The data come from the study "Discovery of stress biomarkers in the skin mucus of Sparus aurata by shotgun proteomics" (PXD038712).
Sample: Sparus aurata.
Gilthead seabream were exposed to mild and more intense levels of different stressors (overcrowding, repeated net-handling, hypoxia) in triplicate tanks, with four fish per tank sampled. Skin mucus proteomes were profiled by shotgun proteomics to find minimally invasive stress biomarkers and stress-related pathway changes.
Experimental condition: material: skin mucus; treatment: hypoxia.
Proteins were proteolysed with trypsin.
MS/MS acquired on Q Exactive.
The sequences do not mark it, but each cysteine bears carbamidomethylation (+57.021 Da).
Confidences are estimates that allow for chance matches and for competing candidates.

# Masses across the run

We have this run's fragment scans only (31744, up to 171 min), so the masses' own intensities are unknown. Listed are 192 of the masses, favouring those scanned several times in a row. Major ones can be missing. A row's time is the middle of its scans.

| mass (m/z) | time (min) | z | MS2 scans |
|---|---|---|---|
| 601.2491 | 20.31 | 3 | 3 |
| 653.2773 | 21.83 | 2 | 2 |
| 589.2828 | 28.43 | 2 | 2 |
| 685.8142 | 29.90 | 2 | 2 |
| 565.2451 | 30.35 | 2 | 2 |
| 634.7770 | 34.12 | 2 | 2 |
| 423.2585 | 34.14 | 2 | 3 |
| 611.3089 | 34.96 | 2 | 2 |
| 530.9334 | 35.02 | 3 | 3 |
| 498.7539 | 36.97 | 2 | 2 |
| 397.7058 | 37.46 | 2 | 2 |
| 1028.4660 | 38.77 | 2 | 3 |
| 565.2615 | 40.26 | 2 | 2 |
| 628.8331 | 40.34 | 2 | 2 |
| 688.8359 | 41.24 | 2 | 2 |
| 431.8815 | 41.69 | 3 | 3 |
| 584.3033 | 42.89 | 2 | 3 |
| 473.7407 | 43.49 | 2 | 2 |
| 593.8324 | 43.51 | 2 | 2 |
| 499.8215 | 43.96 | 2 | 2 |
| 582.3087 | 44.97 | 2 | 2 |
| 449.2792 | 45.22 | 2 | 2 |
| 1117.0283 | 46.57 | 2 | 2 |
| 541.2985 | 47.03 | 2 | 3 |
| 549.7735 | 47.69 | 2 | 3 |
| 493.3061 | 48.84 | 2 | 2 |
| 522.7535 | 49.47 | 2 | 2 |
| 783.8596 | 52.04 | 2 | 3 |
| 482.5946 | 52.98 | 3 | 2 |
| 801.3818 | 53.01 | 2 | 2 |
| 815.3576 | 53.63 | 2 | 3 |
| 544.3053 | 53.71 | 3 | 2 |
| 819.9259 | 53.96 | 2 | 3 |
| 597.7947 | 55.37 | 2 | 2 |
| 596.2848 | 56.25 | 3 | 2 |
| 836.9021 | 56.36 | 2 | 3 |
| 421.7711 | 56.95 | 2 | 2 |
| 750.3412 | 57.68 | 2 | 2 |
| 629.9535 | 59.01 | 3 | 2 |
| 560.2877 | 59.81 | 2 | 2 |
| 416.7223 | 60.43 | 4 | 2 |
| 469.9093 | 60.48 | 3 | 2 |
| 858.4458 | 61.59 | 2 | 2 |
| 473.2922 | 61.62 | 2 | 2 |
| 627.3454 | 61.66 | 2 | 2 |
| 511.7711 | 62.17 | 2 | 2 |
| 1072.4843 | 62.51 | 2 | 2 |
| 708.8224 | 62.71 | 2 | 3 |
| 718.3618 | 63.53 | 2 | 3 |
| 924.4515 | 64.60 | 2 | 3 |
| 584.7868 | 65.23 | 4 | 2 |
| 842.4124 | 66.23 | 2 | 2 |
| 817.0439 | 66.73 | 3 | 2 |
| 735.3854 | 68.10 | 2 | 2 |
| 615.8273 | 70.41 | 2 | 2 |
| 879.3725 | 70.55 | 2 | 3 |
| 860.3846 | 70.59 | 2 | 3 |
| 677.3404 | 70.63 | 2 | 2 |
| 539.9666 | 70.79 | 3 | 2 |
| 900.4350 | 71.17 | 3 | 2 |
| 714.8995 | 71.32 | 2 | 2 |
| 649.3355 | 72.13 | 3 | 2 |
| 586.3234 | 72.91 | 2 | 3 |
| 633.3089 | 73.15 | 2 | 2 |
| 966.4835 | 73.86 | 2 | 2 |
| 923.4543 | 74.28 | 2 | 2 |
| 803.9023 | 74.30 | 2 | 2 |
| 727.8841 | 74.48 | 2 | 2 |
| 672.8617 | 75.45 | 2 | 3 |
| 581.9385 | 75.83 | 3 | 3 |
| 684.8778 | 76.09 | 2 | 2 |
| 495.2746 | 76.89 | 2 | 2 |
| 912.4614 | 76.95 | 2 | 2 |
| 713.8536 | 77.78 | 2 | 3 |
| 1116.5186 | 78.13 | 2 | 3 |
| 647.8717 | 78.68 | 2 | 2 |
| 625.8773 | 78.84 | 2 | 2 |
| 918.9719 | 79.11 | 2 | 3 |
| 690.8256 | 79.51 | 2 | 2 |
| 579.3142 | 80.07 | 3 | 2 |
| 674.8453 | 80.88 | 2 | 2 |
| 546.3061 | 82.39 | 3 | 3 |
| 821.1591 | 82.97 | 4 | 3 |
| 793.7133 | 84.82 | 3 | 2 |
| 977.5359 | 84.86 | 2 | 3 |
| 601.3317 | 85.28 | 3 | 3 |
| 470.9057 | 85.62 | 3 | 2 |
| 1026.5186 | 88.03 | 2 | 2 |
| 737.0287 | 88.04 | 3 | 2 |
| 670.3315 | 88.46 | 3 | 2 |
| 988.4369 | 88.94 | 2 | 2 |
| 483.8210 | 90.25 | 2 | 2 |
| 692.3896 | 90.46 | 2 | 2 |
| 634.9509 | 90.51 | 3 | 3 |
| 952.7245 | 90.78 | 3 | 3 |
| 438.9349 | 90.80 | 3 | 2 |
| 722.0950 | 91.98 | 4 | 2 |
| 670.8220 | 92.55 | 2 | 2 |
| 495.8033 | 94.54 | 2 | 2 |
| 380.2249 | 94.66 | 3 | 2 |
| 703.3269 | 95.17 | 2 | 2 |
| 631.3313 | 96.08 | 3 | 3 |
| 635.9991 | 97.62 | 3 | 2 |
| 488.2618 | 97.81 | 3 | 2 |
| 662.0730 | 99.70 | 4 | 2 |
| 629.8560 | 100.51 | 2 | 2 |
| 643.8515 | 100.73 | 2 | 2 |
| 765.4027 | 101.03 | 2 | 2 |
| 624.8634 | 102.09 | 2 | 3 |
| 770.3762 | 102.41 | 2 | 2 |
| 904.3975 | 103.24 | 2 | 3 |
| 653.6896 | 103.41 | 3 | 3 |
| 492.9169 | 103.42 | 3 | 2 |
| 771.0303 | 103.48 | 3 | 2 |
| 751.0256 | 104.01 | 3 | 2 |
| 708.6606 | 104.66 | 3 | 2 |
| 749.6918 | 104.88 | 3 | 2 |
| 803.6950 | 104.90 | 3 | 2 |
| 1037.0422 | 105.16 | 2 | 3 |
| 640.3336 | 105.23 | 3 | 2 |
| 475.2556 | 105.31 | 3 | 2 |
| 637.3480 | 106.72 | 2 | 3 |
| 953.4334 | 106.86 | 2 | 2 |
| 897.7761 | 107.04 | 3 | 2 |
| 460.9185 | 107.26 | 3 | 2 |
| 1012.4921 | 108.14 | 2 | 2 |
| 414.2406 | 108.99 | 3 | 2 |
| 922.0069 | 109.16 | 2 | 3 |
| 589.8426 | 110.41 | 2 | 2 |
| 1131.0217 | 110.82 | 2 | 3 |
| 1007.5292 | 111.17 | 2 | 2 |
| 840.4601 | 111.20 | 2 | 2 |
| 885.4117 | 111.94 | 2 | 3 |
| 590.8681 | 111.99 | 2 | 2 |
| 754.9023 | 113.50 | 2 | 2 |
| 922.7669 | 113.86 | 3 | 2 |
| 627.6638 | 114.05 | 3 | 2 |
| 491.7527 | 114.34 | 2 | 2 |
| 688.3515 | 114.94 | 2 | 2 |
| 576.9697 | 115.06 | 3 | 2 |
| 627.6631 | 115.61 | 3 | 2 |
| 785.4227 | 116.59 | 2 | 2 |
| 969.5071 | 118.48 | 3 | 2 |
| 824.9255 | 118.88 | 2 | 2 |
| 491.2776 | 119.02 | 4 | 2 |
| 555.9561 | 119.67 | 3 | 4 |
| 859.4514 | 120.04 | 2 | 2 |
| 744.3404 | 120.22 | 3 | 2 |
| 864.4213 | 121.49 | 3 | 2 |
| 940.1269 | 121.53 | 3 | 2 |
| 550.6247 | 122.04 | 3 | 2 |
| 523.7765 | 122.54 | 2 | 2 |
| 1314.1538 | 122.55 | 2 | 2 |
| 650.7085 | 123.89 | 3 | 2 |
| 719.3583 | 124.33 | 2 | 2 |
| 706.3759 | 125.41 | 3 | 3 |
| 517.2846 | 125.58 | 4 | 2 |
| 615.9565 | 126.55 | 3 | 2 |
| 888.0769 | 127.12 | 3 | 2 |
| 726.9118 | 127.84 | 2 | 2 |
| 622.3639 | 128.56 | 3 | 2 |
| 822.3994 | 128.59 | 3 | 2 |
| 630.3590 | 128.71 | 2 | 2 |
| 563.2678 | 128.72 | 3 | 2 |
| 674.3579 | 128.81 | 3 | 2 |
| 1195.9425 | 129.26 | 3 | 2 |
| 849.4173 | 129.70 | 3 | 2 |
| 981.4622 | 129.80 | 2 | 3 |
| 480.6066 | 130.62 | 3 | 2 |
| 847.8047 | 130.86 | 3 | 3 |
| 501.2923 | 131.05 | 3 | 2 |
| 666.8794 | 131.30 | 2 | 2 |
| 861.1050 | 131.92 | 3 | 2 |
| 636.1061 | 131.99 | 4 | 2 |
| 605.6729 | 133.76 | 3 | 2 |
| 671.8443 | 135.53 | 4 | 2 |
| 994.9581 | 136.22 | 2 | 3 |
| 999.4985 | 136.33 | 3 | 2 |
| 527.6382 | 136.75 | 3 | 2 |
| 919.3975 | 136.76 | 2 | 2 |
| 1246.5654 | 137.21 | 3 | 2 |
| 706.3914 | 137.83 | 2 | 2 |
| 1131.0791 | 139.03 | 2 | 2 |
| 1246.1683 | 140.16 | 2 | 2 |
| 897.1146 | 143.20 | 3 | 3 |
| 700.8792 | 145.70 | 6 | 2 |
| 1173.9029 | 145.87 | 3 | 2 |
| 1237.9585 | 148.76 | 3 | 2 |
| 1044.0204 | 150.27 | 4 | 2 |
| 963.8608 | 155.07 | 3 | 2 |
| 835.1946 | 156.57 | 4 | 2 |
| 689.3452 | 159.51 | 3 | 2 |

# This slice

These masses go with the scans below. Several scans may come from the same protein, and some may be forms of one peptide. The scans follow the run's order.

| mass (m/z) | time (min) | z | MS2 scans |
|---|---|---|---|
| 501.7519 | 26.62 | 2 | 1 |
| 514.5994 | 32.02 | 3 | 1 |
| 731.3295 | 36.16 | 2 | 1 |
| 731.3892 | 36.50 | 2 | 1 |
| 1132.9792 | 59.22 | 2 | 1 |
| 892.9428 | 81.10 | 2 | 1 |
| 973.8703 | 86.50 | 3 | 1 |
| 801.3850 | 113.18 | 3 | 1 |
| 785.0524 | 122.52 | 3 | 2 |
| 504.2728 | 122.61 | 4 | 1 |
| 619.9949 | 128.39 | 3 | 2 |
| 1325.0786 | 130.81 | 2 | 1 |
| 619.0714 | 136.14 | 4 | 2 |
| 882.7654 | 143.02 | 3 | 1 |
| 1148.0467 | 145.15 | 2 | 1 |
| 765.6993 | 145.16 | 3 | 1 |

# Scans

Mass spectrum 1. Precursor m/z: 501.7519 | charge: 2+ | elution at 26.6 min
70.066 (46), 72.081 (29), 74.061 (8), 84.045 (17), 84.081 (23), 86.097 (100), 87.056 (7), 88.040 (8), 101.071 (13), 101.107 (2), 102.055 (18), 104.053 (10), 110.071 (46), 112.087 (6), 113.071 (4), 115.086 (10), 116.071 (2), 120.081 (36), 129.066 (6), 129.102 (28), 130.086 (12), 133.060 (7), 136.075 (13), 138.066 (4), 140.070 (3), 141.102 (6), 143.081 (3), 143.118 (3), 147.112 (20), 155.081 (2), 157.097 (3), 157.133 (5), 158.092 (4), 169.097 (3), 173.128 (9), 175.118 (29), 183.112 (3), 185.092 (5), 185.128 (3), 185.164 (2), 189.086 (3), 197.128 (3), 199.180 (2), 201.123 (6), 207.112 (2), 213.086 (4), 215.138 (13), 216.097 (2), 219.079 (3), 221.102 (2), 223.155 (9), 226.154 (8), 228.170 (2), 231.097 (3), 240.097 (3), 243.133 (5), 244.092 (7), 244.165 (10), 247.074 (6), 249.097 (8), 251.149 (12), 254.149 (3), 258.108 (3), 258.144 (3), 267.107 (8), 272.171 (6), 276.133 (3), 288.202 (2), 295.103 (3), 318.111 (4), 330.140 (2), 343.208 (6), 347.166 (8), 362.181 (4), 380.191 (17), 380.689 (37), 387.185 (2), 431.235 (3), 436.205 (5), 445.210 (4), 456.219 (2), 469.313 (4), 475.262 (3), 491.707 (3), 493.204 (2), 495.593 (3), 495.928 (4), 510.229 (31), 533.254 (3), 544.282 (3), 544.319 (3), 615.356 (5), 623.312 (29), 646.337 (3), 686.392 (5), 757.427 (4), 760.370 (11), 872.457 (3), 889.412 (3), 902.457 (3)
Likeliest peptide: IEHLYGDR
Estimated probability: 99%
Alternatives: -
Fragment ions:
175.118	y1
347.166	y3
510.229	y4
623.312	y5
760.370	y6
380.689	y6(2+)
889.412	y7
445.210	y7(2+)
243.133	b2
380.191	b3
158.092	y1-NH3
330.140	y3-NH3
493.204	y4-NH3
436.205	y7-H2O(2+)
362.181	b3-H2O
475.262	b4-H2O
215.138	a2
84.045	immonium E-H2O
86.097	immonium L/I
88.040	immonium D
102.055	immonium E
110.071	immonium H
112.087	immonium R-NH3
136.075	immonium Y

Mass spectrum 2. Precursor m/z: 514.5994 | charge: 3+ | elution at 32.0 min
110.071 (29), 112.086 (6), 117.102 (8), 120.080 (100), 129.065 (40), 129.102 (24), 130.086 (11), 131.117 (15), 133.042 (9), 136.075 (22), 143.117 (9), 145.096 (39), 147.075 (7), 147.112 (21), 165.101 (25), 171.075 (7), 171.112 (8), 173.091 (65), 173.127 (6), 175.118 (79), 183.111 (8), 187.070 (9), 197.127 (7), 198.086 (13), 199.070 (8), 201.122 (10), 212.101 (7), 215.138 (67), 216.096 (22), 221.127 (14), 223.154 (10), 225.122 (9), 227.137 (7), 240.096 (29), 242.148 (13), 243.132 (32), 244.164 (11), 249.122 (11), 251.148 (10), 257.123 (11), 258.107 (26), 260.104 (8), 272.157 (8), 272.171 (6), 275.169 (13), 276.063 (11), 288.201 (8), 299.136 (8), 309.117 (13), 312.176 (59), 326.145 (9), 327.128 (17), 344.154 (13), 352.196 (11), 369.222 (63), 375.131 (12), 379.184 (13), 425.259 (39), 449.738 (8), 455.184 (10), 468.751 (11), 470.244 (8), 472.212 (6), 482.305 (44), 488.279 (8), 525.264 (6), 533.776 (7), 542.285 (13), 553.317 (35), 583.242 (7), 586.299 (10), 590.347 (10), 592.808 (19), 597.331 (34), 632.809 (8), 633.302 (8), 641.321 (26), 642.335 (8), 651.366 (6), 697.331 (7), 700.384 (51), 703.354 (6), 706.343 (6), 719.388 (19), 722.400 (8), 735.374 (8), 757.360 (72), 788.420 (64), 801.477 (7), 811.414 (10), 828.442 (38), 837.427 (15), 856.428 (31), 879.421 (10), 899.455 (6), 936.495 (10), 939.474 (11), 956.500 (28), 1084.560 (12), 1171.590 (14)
Likeliest peptide: IEQSQQQFQIHR
Estimated probability: 99%
Alternatives: -
Fragment ions:
175.118	y1
312.176	y2
425.259	y3
553.317	y4
700.384	y5
828.442	y6
956.500	y7
1084.560	y8
1171.590	y9
586.299	y9(2+)
243.132	b2
811.414	y6-NH3
939.474	y7-NH3
470.244	y7-NH3(2+)
641.321	y10-H2O(2+)
225.122	b2-H2O
215.138	a2
326.145	internal QSQ-H2O
344.154	internal QSQ
472.212	internal QSQQ
110.071	immonium H
112.086	immonium R-NH3
120.080	immonium F

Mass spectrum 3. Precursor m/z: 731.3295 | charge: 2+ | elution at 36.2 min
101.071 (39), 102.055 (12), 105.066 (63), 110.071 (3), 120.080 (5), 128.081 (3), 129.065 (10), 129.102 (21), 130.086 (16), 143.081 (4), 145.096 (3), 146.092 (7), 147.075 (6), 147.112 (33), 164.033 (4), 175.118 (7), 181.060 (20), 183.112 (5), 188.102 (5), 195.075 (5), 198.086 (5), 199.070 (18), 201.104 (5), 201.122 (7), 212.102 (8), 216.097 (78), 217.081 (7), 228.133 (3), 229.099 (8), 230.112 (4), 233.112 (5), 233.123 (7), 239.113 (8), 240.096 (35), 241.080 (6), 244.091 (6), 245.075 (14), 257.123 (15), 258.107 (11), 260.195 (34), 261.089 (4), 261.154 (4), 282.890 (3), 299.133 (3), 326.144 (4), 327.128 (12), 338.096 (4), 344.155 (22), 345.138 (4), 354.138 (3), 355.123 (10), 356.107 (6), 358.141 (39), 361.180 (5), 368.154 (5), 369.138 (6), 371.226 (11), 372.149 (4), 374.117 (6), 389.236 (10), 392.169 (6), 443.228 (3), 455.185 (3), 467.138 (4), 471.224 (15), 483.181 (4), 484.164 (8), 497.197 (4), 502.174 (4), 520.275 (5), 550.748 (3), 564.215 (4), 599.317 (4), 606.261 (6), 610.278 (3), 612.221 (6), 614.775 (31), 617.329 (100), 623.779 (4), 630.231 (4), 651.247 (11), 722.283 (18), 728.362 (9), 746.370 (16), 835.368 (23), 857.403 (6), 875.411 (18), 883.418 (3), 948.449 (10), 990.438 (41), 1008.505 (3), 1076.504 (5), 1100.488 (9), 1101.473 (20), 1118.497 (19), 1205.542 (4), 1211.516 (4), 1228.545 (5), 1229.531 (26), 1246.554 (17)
Likeliest peptide: SQQQDEEPMEIK
Estimated probability: 99%
Alternatives: -
Fragment ions:
147.112	y1
260.195	y2
389.236	y3
520.275	y4
617.329	y5
746.370	y6
875.411	y7
990.438	y8
1118.497	y9
1246.554	y10
623.779	y10(2+)
216.097	b2
344.155	b3
129.102	y1-H2O
130.086	y1-NH3
371.226	y3-H2O
599.317	y5-H2O
728.362	y6-H2O
857.403	y7-H2O
1100.488	y9-H2O
1101.473	y9-NH3
550.748	y9-H2O(2+)
1228.545	y10-H2O
1229.531	y10-NH3
614.775	y10-H2O(2+)
198.086	b2-H2O
199.070	b2-NH3
326.144	b3-H2O
327.128	b3-NH3
455.185	b4-NH3
188.102	a2
201.104	internal PM-CO
217.081	internal DE-CO
229.099	internal PM
244.091	internal QD
245.075	internal DE
257.123	internal QQ
261.089	internal ME
356.107	internal DEE-H2O
358.141	internal EPM
372.149	internal QQD
374.117	internal DEE
471.224	internal PMEI
502.174	internal QDEE
101.071	immonium Q
102.055	immonium E

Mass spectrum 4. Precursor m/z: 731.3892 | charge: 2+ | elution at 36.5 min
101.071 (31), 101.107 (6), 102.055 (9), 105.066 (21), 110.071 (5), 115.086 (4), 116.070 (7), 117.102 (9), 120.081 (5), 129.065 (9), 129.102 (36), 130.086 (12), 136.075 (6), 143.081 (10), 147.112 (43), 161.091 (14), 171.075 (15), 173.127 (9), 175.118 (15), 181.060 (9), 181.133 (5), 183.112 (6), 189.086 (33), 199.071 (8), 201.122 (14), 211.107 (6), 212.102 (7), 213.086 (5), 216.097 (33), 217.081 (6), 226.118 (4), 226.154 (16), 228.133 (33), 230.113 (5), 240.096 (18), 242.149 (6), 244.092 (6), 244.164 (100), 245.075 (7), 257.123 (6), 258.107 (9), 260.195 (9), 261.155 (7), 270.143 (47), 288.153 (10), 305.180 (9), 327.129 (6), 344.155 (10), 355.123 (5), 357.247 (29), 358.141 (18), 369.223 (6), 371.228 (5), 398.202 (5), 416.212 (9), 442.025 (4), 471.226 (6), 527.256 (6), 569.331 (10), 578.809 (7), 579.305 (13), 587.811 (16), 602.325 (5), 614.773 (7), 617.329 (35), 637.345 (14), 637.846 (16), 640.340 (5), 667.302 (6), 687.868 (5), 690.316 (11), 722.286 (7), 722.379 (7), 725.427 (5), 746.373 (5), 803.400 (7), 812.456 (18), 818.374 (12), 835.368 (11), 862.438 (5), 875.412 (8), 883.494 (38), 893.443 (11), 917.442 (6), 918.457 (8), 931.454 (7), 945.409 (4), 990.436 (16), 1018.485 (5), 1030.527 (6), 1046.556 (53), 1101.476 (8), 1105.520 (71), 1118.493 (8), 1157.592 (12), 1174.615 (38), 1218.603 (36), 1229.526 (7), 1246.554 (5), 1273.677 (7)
Likeliest peptide: STVQYASRPDLPK
Estimated probability: 99%
Alternatives: -
Fragment ions:
147.112	y1
244.164	y2
357.247	y3
569.331	y5
725.427	y6
812.456	y7
883.494	y8
1046.556	y9
1174.615	y10
587.811	y10(2+)
1273.677	y11
637.345	y11(2+)
687.868	y12(2+)
189.086	b2
288.153	b3
416.212	b4
893.443	b8
1105.520	b10
1218.603	b11
129.102	y1-H2O
130.086	y1-NH3
226.154	y2-H2O
1157.592	y10-NH3
578.809	y10-H2O(2+)
171.075	b2-H2O
270.143	b3-H2O
398.202	b4-H2O
161.091	a2
722.379	prec-H2O(2+)
173.127	internal TV-CO
183.112	internal TV-H2O
201.122	internal TV
213.086	internal PD
228.133	internal VQ
101.071	immonium Q
101.107	immonium K
136.075	immonium Y
637.846	y11(2+) isotope
Probably co-isolated: SQQQDEEPMEIK (2+, m/z 731.33): b2 216.097, y2 260.195, b3 344.155, y5 617.329, y6 746.373, y7 875.412, y8 990.436, y9 1118.493, y10 1246.554

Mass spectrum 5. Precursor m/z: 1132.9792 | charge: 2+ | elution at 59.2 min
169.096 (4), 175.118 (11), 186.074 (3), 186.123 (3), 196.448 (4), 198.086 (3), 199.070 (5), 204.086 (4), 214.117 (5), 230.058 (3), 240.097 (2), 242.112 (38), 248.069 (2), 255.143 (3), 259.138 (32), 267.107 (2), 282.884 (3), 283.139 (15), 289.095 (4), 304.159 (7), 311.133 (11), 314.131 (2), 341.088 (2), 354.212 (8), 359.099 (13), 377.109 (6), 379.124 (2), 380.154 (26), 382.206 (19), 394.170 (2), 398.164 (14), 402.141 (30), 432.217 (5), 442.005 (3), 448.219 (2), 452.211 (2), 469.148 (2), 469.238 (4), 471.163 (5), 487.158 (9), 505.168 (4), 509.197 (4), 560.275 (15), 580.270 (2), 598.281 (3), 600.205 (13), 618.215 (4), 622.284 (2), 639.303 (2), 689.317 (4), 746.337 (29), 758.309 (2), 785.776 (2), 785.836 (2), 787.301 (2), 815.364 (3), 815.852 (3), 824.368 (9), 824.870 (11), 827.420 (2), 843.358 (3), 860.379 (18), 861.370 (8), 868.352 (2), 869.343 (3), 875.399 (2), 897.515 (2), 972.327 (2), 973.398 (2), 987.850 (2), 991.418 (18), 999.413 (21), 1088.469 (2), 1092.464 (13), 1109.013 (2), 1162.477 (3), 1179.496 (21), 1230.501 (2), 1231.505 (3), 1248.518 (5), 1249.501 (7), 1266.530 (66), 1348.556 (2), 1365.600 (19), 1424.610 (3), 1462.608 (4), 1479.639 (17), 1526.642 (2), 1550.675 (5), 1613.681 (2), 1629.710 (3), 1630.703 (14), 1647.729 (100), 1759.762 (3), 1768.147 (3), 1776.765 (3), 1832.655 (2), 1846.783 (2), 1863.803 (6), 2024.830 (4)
Likeliest peptide: [Acetyl]-AQCSEPANVSSTMNGEQQER
Estimated probability: 99%
Alternatives: -
Fragment ions:
175.118	y1
304.159	y2
432.217	y3
560.275	y4
689.317	y5
746.337	y6
860.379	y7
991.418	y8
1092.464	y9
1179.496	y10
1266.530	y11
1365.600	y12
1479.639	y13
1550.675	y14
1647.729	y15
824.368	y15(2+)
1776.765	y16
1863.803	y17
242.112	b2
402.141	b3
618.215	b5
999.413	b9
843.358	y7-NH3
1162.477	y10-NH3
1248.518	y11-H2O
1249.501	y11-NH3
1462.608	y13-NH3
1629.710	y15-H2O
1630.703	y15-NH3
815.364	y15-H2O(2+)
815.852	y15-NH3(2+)
1846.783	y17-NH3
471.163	b4-H2O
600.205	b5-H2O
214.117	a2
169.096	internal PA
230.058	internal CS-H2O
248.069	internal CS
283.139	internal PAN
289.095	internal QC
314.131	internal SEP
359.099	internal CSE-H2O
377.109	internal CSE
382.206	internal PANV
469.238	internal PANVS
505.168	internal QCSE
824.870	y15(2+) isotope

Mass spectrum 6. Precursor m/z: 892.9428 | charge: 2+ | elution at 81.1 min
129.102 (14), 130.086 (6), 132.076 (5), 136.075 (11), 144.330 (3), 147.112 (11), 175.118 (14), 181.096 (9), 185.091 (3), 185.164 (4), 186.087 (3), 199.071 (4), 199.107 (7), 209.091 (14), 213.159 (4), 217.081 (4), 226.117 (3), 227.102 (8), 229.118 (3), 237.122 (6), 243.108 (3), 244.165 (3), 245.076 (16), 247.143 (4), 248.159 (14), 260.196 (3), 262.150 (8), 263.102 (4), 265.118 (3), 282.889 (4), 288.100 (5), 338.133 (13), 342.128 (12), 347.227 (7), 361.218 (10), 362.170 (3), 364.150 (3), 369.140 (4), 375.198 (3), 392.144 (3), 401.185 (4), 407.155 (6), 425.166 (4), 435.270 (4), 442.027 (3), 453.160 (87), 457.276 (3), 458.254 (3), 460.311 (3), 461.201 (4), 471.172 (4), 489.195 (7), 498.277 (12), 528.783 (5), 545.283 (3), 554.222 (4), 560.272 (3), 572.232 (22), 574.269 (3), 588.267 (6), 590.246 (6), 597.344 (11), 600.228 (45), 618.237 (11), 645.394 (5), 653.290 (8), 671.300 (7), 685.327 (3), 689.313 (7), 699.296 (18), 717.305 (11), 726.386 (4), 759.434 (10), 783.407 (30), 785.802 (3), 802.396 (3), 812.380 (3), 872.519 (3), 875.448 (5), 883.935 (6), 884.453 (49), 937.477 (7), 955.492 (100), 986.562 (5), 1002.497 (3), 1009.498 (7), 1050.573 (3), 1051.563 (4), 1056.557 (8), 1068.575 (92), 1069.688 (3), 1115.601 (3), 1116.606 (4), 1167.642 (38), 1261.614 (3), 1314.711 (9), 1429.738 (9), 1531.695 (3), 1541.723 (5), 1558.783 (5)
Likeliest peptide: EPEDFVIATGEVHSVR
Estimated probability: 99%
Alternatives: -
Fragment ions:
175.118	y1
361.218	y3
498.277	y4
597.344	y5
726.386	y6
783.407	y7
884.453	y8
955.492	y9
1068.575	y10
1167.642	y11
1314.711	y12
1429.738	y13
1558.783	y14
227.102	b2
471.172	b4
618.237	b5
717.305	b6
937.477	y9-H2O
1050.573	y10-H2O
209.091	b2-H2O
338.133	b3-H2O
453.160	b4-H2O
600.228	b5-H2O
699.296	b6-H2O
812.380	b7-H2O
199.107	a2
590.246	a5
689.313	a6
883.935	prec-H2O(2+)
185.164	internal VI-CO
213.159	internal VI
217.081	internal ED-CO
229.118	internal EV
245.076	internal ED
247.143	internal FV
263.102	internal DF
342.128	internal PED
362.170	internal DFV
392.144	internal EDF
489.195	internal PEDF
588.267	internal PEDFV

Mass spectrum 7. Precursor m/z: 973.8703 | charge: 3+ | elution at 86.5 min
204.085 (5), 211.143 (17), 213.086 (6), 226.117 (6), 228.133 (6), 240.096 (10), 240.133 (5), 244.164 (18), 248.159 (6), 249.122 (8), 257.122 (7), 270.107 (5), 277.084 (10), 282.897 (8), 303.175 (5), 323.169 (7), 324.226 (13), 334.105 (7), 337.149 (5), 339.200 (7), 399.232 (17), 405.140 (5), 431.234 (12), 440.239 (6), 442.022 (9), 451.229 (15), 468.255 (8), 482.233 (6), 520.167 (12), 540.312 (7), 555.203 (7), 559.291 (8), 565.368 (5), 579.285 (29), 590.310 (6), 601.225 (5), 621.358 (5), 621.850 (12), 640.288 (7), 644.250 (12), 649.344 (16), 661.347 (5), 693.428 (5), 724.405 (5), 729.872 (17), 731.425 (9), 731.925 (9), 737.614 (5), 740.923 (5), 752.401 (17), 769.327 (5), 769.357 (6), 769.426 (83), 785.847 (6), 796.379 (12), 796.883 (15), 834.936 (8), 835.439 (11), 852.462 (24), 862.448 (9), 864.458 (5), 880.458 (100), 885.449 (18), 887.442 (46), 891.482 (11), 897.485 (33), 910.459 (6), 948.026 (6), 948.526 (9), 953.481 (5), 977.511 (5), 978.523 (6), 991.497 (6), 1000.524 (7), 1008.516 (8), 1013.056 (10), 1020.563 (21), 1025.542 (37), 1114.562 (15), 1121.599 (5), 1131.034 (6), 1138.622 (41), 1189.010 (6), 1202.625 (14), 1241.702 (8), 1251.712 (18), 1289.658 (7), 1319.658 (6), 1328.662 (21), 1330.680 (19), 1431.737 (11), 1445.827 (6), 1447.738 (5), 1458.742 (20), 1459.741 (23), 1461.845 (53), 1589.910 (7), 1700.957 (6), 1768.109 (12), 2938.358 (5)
Likeliest peptide: ELRPQQQPPQQQPLLLQQPLQQQR
Estimated probability: 99%
Alternatives: -
Fragment ions:
303.175	y2
431.234	y3
559.291	y4
769.426	y6
897.485	y7
1025.542	y8
1138.622	y9
1251.712	y10
1461.845	y12
731.425	y12(2+)
1589.910	y13
1020.563	y17(2+)
399.232	b3
752.401	b6
880.458	b7
977.511	b8
1202.625	b10
1330.680	b11
1458.742	b12
729.872	b12(2+)
834.936	b14(2+)
891.482	b15(2+)
948.026	b16(2+)
1008.516	y8-NH3
1121.599	y9-NH3
240.133	b4-NH3(2+)
862.448	b7-H2O
724.405	a6
852.462	a7
211.143	internal PL
226.117	internal PQ
257.122	internal QQ
323.169	internal QPP
324.226	internal PLL
339.200	internal QPL
451.229	internal QQPP
482.233	internal PQQQ
565.368	internal PLLLQ
579.285	internal PQQQP
693.428	internal PLLLQQ
731.925	y12(2+) isotope
835.439	b14(2+) isotope
948.526	b16(2+) isotope
1459.741	b12 isotope

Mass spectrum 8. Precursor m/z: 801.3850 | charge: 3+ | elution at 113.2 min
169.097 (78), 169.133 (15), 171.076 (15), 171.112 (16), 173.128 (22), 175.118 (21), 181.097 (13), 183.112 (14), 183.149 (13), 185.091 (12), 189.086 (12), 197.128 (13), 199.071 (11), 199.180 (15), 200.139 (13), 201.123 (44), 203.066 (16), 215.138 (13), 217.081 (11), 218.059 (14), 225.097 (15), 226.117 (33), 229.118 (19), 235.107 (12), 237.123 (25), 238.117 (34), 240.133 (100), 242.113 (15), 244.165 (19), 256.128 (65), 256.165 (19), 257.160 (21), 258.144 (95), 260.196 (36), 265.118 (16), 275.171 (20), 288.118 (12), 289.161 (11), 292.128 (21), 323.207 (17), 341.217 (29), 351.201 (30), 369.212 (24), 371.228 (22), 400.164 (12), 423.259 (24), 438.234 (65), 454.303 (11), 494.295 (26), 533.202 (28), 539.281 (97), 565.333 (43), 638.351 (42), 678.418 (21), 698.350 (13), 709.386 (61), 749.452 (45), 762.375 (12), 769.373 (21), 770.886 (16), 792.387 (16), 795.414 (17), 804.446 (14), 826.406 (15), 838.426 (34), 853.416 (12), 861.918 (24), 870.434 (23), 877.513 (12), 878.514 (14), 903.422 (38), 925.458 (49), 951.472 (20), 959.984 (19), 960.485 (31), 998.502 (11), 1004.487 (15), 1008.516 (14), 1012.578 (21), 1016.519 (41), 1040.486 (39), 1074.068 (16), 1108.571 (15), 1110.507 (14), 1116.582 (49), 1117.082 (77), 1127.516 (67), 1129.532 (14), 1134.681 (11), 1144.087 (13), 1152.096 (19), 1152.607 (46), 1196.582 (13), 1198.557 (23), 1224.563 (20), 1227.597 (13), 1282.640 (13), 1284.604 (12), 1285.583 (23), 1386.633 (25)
Likeliest peptide: GSLLGCSIDITSASDSEAVTYQK
Estimated probability: 99%
Alternatives: -
Fragment ions:
275.171	y2
438.234	y3
539.281	y4
638.351	y5
709.386	y6
838.426	y7
925.458	y8
1040.486	y9
1127.516	y10
1198.557	y11
1285.583	y12
1386.633	y13
258.144	b3
371.228	b4
903.422	b9
257.160	y2-H2O
240.133	b3-H2O
998.502	b10-H2O
288.118	internal SEA

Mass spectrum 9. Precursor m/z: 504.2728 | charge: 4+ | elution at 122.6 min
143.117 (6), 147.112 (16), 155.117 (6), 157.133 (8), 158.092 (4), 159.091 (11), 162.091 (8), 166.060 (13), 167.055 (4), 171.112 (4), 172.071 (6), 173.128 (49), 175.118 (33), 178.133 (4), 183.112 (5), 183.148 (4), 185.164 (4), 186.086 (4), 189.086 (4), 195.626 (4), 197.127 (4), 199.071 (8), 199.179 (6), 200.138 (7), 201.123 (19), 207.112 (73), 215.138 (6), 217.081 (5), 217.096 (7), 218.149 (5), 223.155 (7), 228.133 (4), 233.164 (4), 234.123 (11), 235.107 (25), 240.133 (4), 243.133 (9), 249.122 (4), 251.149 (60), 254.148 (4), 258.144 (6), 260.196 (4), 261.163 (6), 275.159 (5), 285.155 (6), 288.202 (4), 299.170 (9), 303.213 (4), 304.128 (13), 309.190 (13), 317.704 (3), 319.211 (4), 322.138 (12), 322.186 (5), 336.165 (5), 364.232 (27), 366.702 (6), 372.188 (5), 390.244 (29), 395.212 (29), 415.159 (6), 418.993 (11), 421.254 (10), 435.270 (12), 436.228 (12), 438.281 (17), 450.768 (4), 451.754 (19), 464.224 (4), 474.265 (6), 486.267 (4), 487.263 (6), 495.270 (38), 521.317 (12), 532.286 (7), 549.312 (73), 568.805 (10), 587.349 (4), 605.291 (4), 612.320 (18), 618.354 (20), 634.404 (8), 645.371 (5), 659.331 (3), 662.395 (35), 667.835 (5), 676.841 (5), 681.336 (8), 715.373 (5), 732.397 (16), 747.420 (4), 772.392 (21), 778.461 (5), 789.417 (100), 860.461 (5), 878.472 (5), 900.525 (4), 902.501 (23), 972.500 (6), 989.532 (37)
Likeliest peptide: IHLGQLESFSLGNLDSKR
Estimated probability: 99%
Alternatives: -
Fragment ions:
175.118	y1
303.213	y2
390.244	y3
195.626	y3(2+)
618.354	y5
732.397	y6
366.702	y6(2+)
789.417	y7
395.212	y7(2+)
902.501	y8
451.754	y8(2+)
989.532	y9
495.270	y9(2+)
568.805	y10(2+)
612.320	y11(2+)
676.841	y12(2+)
251.149	b2
364.232	b3
421.254	b4
549.312	b5
275.159	b5(2+)
662.395	b6
878.472	b8
158.092	y1-NH3
487.263	y4-H2O
715.373	y6-NH3
772.392	y7-NH3
972.500	y9-NH3
486.267	y9-H2O(2+)
667.835	y12-H2O(2+)
532.286	b5-NH3
645.371	b6-NH3
860.461	b8-H2O
223.155	a2
521.317	a5
634.404	a6
143.117	internal LG-CO
171.112	internal LG
172.071	internal GN
173.128	internal SL-CO
183.112	internal SL-H2O
186.086	internal GQ
189.086	internal ES-CO
199.071	internal ES-H2O
200.138	internal NL-CO
201.123	internal SL
207.112	internal SF-CO
215.138	internal LE-CO
217.081	internal ES
217.096	internal SF-H2O
228.133	internal NL
235.107	internal SF
240.133	internal SLG-H2O
243.133	internal LE
258.144	internal SLG
285.155	internal LGN
299.170	internal LGQ
304.128	internal SFS-H2O
322.138	internal SFS
372.188	internal SLGN
436.228	internal HLGQ

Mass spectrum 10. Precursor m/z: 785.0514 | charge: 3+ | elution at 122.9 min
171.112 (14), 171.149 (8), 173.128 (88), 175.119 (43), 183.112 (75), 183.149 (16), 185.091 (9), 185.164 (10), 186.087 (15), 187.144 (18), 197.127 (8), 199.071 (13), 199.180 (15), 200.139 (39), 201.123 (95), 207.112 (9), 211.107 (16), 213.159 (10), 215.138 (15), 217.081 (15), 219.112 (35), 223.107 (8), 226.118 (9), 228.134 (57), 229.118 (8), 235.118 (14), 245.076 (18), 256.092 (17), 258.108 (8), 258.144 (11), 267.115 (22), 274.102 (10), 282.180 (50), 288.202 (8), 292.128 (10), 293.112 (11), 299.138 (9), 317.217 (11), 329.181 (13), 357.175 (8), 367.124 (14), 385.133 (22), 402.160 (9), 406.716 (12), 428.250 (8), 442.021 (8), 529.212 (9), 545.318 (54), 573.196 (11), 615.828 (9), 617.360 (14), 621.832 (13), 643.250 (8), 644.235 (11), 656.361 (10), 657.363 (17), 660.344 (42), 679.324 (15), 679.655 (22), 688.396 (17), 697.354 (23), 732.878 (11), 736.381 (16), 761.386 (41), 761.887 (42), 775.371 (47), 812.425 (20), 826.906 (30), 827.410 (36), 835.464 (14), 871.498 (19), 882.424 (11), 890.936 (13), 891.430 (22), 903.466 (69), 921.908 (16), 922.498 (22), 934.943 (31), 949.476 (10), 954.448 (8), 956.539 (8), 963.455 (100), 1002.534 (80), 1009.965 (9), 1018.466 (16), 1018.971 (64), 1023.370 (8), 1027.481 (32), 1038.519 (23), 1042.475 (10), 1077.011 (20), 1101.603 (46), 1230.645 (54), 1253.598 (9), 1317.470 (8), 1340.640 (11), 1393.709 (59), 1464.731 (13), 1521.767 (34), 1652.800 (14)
Likeliest peptide: VTVQGSEMGAYEVVKDDAWLR
Estimated probability: 99%
Alternatives: -
Fragment ions:
175.119	y1
288.202	y2
545.318	y4
660.344	y5
775.371	y6
903.466	y7
1002.534	y8
1101.603	y9
1230.645	y10
615.828	y10(2+)
1393.709	y11
697.354	y11(2+)
732.878	y12(2+)
1521.767	y13
761.386	y13(2+)
1652.800	y14
826.906	y14(2+)
891.430	y15(2+)
934.943	y16(2+)
963.455	y17(2+)
1027.481	y18(2+)
1077.011	y19(2+)
201.123	b2
428.250	b4
882.424	y15-H2O(2+)
954.448	y17-H2O(2+)
1018.971	y18-NH3(2+)
183.112	b2-H2O
282.180	b3-H2O
173.128	a2
186.087	internal QG
199.071	internal SE-H2O
200.139	internal VQ-CO
211.107	internal EV-H2O
217.081	internal SE
228.134	internal VQ
229.118	internal EV
256.092	internal GSE-H2O
274.102	internal GSE
292.128	internal GAY
293.112	internal YE
329.181	internal TVQ
402.160	internal QGSE
761.887	y13(2+) isotope
827.410	y14(2+) isotope

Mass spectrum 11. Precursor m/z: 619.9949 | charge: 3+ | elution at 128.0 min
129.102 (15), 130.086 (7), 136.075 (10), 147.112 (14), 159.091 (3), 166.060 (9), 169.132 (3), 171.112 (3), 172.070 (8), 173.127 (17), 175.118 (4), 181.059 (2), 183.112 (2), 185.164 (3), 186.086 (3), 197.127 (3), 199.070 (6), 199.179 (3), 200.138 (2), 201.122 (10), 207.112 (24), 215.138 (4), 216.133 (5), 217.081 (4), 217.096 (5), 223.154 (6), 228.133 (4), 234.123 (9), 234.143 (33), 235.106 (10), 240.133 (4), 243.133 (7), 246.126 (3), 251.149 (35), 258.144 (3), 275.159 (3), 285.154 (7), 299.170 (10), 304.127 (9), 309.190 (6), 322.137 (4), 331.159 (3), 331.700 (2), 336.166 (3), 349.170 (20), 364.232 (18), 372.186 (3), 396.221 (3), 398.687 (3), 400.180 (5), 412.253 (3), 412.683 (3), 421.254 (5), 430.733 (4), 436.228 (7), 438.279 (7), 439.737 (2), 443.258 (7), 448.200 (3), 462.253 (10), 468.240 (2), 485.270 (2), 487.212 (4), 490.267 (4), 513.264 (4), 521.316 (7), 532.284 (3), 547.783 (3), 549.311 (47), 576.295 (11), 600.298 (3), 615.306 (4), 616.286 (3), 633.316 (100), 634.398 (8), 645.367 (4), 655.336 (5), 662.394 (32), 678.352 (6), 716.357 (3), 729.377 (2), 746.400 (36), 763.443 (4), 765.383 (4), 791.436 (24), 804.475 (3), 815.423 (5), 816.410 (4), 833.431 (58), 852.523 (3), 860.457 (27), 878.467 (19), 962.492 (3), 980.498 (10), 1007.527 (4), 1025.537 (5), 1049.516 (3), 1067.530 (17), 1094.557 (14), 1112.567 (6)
Against scan 9, the neutral mass is about 156.10 Da lighter. The peaks in common include scan 9's b2, b3, b4, b5, b5(2+), b6 and b8. Shifted by that mass: scan 9's y2 to 147.112 (y1 here), y3 to 234.143 (y2 here), y5 to 462.253 (y4 here), y6 to 576.295 (y5 here), y7 to 633.316 (y6 here).
Likeliest peptide: IHLGQLESFSLGNLDSK
Estimated probability: 99%
Alternatives: -
Fragment ions:
147.112	y1
234.143	y2
349.170	y3
462.253	y4
576.295	y5
633.316	y6
746.400	y7
833.431	y8
980.498	y9
1067.530	y10
655.336	y12(2+)
251.149	b2
364.232	b3
421.254	b4
549.311	b5
275.159	b5(2+)
662.394	b6
331.700	b6(2+)
791.436	b7
396.221	b7(2+)
878.467	b8
439.737	b8(2+)
1025.537	b9
1112.567	b10
129.102	y1-H2O
130.086	y1-NH3
216.133	y2-H2O
331.159	y3-H2O
615.306	y6-H2O
616.286	y6-NH3
729.377	y7-NH3
815.423	y8-H2O
816.410	y8-NH3
962.492	y9-H2O
1049.516	y10-H2O
532.284	b5-NH3
645.367	b6-NH3
860.457	b8-H2O
430.733	b8-H2O(2+)
1007.527	b9-H2O
1094.557	b10-H2O
547.783	b10-H2O(2+)
223.154	a2
521.316	a5
634.398	a6
763.443	a7
171.112	internal LG
172.070	internal GN
173.127	internal SL-CO
183.112	internal SL-H2O
186.086	internal GQ
199.070	internal ES-H2O
200.138	internal NL-CO
201.122	internal SL
207.112	internal SF-CO
215.138	internal LE-CO
217.081	internal ES
217.096	internal SF-H2O
228.133	internal NL
235.106	internal SF
240.133	internal SLG-H2O
243.133	internal LE
258.144	internal SLG
285.154	internal LGN
299.170	internal LGQ
304.127	internal SFS-H2O
322.137	internal SFS
372.186	internal SLGN
400.180	internal GNLD
412.253	internal LGQL
436.228	internal HLGQ

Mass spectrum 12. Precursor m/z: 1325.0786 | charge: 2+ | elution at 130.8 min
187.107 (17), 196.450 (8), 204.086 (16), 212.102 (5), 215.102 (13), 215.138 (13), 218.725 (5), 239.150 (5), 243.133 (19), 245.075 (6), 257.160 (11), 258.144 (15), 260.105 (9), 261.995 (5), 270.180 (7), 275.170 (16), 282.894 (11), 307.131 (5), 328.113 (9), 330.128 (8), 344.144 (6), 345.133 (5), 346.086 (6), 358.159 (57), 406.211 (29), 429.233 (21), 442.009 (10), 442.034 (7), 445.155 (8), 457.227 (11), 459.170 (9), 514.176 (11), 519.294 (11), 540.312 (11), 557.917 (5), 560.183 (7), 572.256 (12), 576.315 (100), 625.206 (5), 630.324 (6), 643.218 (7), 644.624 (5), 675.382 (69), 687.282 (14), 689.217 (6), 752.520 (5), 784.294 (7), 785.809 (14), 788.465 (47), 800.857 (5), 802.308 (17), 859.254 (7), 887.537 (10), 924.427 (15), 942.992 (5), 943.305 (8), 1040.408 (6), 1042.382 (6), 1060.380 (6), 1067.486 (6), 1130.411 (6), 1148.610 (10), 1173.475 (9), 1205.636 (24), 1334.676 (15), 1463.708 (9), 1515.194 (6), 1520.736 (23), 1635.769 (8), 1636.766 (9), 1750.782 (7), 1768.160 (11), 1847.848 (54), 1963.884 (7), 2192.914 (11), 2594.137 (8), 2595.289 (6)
Likeliest peptide: LEDVDDDPDDGEEGCTVIVGLMQK
Estimated probability: 99%
Alternatives: -
Fragment ions:
275.170	y2
406.211	y3
519.294	y4
576.315	y5
675.382	y6
788.465	y7
887.537	y8
1148.610	y10
1205.636	y11
1334.676	y12
1463.708	y13
1520.736	y14
1635.769	y15
1750.782	y16
1847.848	y17
924.427	y17(2+)
2192.914	y20
243.133	b2
358.159	b3
457.227	b4
572.256	b5
687.282	b6
802.308	b7
257.160	y2-H2O
258.144	y2-NH3
784.294	b7-H2O
215.138	a2
429.233	a4
187.107	internal DV-CO
215.102	internal DV
245.075	internal ED
260.105	internal MQ
270.180	internal IVG
328.113	internal DDP
330.128	internal DVD
344.144	internal EDV
346.086	internal DDD
445.155	internal DVDD
459.170	internal EDVD
514.176	internal PDDGE
643.218	internal PDDGEE
1636.766	y15 isotope

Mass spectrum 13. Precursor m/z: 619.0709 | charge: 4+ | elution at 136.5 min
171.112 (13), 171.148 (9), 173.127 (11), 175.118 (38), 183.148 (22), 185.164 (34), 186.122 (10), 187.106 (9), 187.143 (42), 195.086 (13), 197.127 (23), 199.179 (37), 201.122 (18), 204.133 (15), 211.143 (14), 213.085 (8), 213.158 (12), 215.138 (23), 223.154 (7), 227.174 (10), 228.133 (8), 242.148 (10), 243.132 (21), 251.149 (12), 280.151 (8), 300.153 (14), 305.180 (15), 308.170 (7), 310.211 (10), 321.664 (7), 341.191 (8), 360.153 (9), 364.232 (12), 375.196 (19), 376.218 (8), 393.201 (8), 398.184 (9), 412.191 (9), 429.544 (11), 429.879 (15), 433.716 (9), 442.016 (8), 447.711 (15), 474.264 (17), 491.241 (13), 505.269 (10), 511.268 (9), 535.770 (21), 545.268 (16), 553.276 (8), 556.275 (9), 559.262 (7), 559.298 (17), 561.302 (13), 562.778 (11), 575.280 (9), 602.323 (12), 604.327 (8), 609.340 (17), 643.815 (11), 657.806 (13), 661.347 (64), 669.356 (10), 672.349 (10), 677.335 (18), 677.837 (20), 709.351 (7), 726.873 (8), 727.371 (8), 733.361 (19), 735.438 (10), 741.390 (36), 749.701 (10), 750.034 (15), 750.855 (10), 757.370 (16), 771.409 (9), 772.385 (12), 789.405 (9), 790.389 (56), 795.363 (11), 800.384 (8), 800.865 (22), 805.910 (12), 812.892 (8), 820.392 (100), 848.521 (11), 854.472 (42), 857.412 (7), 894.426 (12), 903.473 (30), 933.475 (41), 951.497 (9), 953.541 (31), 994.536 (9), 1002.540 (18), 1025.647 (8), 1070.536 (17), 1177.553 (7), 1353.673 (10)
Likeliest peptide: LIHGLKDEDVPWHISMQVAER
Estimated probability: 99%
Alternatives: -
Fragment ions:
175.118	y1
375.196	y3
474.264	y4
602.323	y5
733.361	y6
820.392	y7
933.475	y8
1070.536	y9
535.770	y9(2+)
1353.673	y11
677.335	y11(2+)
726.873	y12(2+)
749.701	y19(3+)
227.174	b2
364.232	b3
511.268	b9(2+)
199.179	a2
300.153	internal VAE
308.170	internal IHG
677.837	y11(2+) isotope
727.371	y12(2+) isotope
750.034	y19(3+) isotope

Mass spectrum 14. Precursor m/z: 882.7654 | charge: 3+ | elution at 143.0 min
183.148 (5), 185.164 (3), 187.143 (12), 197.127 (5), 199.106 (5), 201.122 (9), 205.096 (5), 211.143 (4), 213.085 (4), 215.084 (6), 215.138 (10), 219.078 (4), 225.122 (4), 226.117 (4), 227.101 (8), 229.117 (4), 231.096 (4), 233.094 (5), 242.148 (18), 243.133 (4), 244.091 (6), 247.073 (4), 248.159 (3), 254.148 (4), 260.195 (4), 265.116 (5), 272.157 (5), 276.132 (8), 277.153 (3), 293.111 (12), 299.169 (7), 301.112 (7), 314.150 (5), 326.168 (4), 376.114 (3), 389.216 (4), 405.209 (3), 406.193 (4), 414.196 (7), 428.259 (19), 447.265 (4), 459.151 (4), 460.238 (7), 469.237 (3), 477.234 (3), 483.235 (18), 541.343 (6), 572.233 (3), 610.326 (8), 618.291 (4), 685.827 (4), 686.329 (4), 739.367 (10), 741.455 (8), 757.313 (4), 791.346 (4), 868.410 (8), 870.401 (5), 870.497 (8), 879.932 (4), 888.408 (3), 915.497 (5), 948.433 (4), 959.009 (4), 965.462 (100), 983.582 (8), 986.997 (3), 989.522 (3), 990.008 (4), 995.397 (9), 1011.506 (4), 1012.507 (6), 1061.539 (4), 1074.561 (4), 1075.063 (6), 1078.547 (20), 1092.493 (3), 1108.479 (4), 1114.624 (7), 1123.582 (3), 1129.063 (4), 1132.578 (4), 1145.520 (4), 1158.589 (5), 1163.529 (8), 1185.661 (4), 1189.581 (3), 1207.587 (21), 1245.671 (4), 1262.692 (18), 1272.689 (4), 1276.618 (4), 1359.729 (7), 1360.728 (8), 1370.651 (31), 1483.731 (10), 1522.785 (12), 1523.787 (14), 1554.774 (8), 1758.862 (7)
Likeliest peptide: LGQDMETIGFAIYELPEEYSGKR
Estimated probability: 95%
Alternatives: -
Fragment ions:
447.265	y4
610.326	y5
739.367	y6
868.410	y7
965.462	y8
483.235	y8(2+)
1078.547	y9
1207.587	y10
1370.651	y11
685.827	y11(2+)
1483.731	y12
1554.774	y13
1758.862	y15
879.932	y15(2+)
986.997	y17(2+)
299.169	b3
414.196	b4
888.408	b8
1092.493	b10
1163.529	b11
1276.618	b12
948.433	y8-NH3
1189.581	y10-H2O
757.313	b7-H2O
870.401	b8-H2O
1145.520	b11-H2O
183.148	internal LP-CO
187.143	internal TI-CO
197.127	internal TI-H2O
199.106	internal PE-CO
205.096	internal GF
211.143	internal LP
213.085	internal ET-H2O
215.138	internal TI
219.078	internal DM-CO
225.122	internal EL-H2O
227.101	internal PE
231.096	internal ET
243.133	internal EL
244.091	internal QD
247.073	internal DM
254.148	internal TIG-H2O
265.116	internal YE-CO
272.157	internal TIG
276.132	internal GFA
277.153	internal IY
293.111	internal YE
301.112	internal GQD
376.114	internal DME
389.216	internal IGFA
406.193	internal IYE
477.234	internal AIYE
686.329	y11(2+) isotope

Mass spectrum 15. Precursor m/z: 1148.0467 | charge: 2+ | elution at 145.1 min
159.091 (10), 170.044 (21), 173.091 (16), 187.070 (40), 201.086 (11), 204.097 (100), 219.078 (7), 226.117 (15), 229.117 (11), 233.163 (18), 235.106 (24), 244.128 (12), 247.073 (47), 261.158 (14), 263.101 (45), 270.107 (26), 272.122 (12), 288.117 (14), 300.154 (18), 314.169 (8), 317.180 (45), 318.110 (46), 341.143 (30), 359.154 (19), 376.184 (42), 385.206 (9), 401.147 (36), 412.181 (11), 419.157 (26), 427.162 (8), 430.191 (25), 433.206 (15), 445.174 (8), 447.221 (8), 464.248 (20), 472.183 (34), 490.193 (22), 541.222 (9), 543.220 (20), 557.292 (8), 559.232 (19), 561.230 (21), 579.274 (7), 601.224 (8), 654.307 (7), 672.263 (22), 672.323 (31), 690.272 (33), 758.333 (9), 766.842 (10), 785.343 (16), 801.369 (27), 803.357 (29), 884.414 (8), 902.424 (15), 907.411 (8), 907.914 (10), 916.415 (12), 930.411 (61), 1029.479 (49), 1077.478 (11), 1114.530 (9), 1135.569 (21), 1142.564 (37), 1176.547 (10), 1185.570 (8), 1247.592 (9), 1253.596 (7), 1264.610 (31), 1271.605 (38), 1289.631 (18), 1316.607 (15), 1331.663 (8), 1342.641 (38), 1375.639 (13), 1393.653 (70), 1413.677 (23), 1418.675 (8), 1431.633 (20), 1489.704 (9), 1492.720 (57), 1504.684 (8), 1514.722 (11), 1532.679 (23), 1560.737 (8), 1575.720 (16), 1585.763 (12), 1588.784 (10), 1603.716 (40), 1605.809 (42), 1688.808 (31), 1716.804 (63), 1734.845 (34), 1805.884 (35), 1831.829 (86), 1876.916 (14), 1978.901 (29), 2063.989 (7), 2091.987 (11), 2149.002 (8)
Likeliest peptide: MDATAAELVEERDTALDFLGQ
Estimated probability: 99%
Alternatives: -
Fragment ions:
204.097	y2
317.180	y3
464.248	y4
579.274	y5
1135.569	y10
1264.610	y11
1393.653	y12
1492.720	y13
1605.809	y14
1734.845	y15
1805.884	y16
1876.916	y17
247.073	b2
318.110	b3
419.157	b4
490.193	b5
561.230	b6
690.272	b7
803.357	b8
902.424	b9
1316.607	b12
1431.633	b13
1532.679	b14
766.842	b14(2+)
1603.716	b15
1716.804	b16
1831.829	b17
916.415	b17(2+)
1978.901	b18
2091.987	b19
2149.002	b20
187.070	y2-NH3
300.154	y3-NH3
447.221	y4-NH3
1247.592	y11-NH3
1375.639	y12-H2O
1588.784	y14-NH3
401.147	b4-H2O
472.183	b5-H2O
543.220	b6-H2O
672.263	b7-H2O
785.343	b8-H2O
884.414	b9-H2O
758.333	b14-NH3(2+)
907.411	b17-H2O(2+)
219.078	a2
1504.684	a14
1575.720	a15
1688.808	a16
2063.989	a19
173.091	internal AT
201.086	internal AE
226.117	internal ATA-H2O
229.117	internal VE
233.163	internal FL-CO
235.106	internal DF-CO
244.128	internal ATA
261.158	internal FL
263.101	internal DF
270.107	internal DAT-H2O
272.122	internal AAE
288.117	internal DAT
314.169	internal AEL
359.154	internal DATA
376.184	internal LDF
385.206	internal AAEL
433.206	internal DFLG
907.914	b17-H2O(2+) isotope

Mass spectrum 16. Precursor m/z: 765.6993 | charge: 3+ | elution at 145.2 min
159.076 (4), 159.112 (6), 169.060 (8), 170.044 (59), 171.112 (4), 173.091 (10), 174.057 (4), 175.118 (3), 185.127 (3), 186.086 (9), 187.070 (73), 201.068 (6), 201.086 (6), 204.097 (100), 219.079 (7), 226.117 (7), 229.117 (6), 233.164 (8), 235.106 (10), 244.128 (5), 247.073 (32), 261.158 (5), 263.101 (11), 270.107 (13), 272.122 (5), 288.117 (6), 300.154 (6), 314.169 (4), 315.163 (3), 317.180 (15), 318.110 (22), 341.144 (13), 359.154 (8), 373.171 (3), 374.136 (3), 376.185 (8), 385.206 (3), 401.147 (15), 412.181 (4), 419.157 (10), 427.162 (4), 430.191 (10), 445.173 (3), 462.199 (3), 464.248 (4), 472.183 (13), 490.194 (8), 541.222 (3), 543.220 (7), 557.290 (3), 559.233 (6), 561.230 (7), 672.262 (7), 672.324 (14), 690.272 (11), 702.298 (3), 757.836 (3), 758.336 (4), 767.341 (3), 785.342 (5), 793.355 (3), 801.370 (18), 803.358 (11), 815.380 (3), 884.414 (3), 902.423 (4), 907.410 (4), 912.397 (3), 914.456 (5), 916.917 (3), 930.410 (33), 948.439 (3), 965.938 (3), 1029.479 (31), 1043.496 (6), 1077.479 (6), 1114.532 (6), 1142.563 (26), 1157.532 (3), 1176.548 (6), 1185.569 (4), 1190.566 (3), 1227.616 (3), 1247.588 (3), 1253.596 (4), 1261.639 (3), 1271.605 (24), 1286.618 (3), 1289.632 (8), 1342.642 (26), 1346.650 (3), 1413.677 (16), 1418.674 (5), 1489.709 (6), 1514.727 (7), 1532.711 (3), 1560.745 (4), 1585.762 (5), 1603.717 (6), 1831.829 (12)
The same neutral mass as scan 15, in a different charge state and at about the same time. Recurring here: scan 15's b7, b8, b9, b15, b17, y2, y3 and y4.
Likeliest peptide: MDATAAELVEERDTALDFLGQ
Estimated probability: 99%
Alternatives: -
Fragment ions:
204.097	y2
317.180	y3
464.248	y4
247.073	b2
318.110	b3
419.157	b4
490.194	b5
561.230	b6
690.272	b7
803.358	b8
902.423	b9
1603.717	b15
1831.829	b17
186.086	y2-H2O
187.070	y2-NH3
300.154	y3-NH3
1247.588	y11-NH3
401.147	b4-H2O
472.183	b5-H2O
543.220	b6-H2O
672.262	b7-H2O
785.342	b8-H2O
884.414	b9-H2O
757.836	b14-H2O(2+)
758.336	b14-NH3(2+)
793.355	b15-H2O(2+)
907.410	b17-H2O(2+)
219.079	a2
462.199	a5
171.112	internal LG
173.091	internal AT
185.127	internal AL
201.086	internal AE
226.117	internal ATA-H2O
229.117	internal VE
233.164	internal FL-CO
235.106	internal DF-CO
244.128	internal ATA
261.158	internal FL
263.101	internal DF
270.107	internal DAT-H2O
272.122	internal AAE
288.117	internal DAT
314.169	internal AEL
315.163	internal ATAA
359.154	internal DATA
373.171	internal TAAE
376.185	internal LDF
385.206	internal AAEL

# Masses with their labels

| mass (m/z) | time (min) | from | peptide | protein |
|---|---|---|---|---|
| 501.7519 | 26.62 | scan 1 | IEHLYGDR | GMDS |
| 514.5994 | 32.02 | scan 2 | IEQSQQQFQIHR | ARFIP1 |
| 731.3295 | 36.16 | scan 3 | SQQQDEEPMEIK | AKT2 |
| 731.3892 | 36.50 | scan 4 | STVQYASRPDLPK | ABHD10 |
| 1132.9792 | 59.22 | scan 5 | [Acetyl]-AQCSEPANVSSTMNGEQQER | GMDS |
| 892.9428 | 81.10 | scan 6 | EPEDFVIATGEVHSVR | GMDS |
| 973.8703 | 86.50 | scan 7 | ELRPQQQPPQQQPLLLQQPLQQQR | ZC3H13 |
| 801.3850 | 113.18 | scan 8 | GSLLGCSIDITSASDSEAVTYQK | Calpain-2 catalytic subunit (A0A671YMV5) |
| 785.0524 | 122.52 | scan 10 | VTVQGSEMGAYEVVKDDAWLR | MDH1 |
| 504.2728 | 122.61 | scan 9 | IHLGQLESFSLGNLDSKR | GMDS |
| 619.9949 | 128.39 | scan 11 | IHLGQLESFSLGNLDSK | GMDS |
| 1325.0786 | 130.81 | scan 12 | LEDVDDDPDDGEEGCTVIVGLMQK | Calpain-2 catalytic subunit (A0A671YMV5) |
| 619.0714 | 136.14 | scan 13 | LIHGLKDEDVPWHISMQVAER | ABHD10 |
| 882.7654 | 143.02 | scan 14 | LGQDMETIGFAIYELPEEYSGKR | Calpain-2 catalytic subunit (A0A671YMV5) |
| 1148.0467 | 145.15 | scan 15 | MDATAAELVEERDTALDFLGQ | MDH1 |
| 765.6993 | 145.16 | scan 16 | MDATAAELVEERDTALDFLGQ | MDH1 |

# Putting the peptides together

- Scans 1, 5, 6, 9 and 11: 5 peptides of GDP-mannose 4,6 dehydratase (GMDS, A0A671VVN5). These scans cover residues 2-21, 63-70, 228-245 and 265-280 of its 370 residues.
- Scans 4 and 13: 2 peptides of Palmitoyl-protein thioesterase ABHD10, mitochondrial (ABHD10, A0A671TV69). These scans cover residues 38-50 and 228-248 of its 290 residues.
- Scans 8, 12 and 14: 3 peptides of Calpain-2 catalytic subunit (LOC115597147, A0A671YMV5). These scans cover residues 235-257, 391-414 and 422-444 of its 700 residues.
- Scans 10, 15 and 16: 2 peptides of Malate dehydrogenase (MDH1, A0A671TE49). These scans cover residues 218-238 and 331-351 of its 351 residues.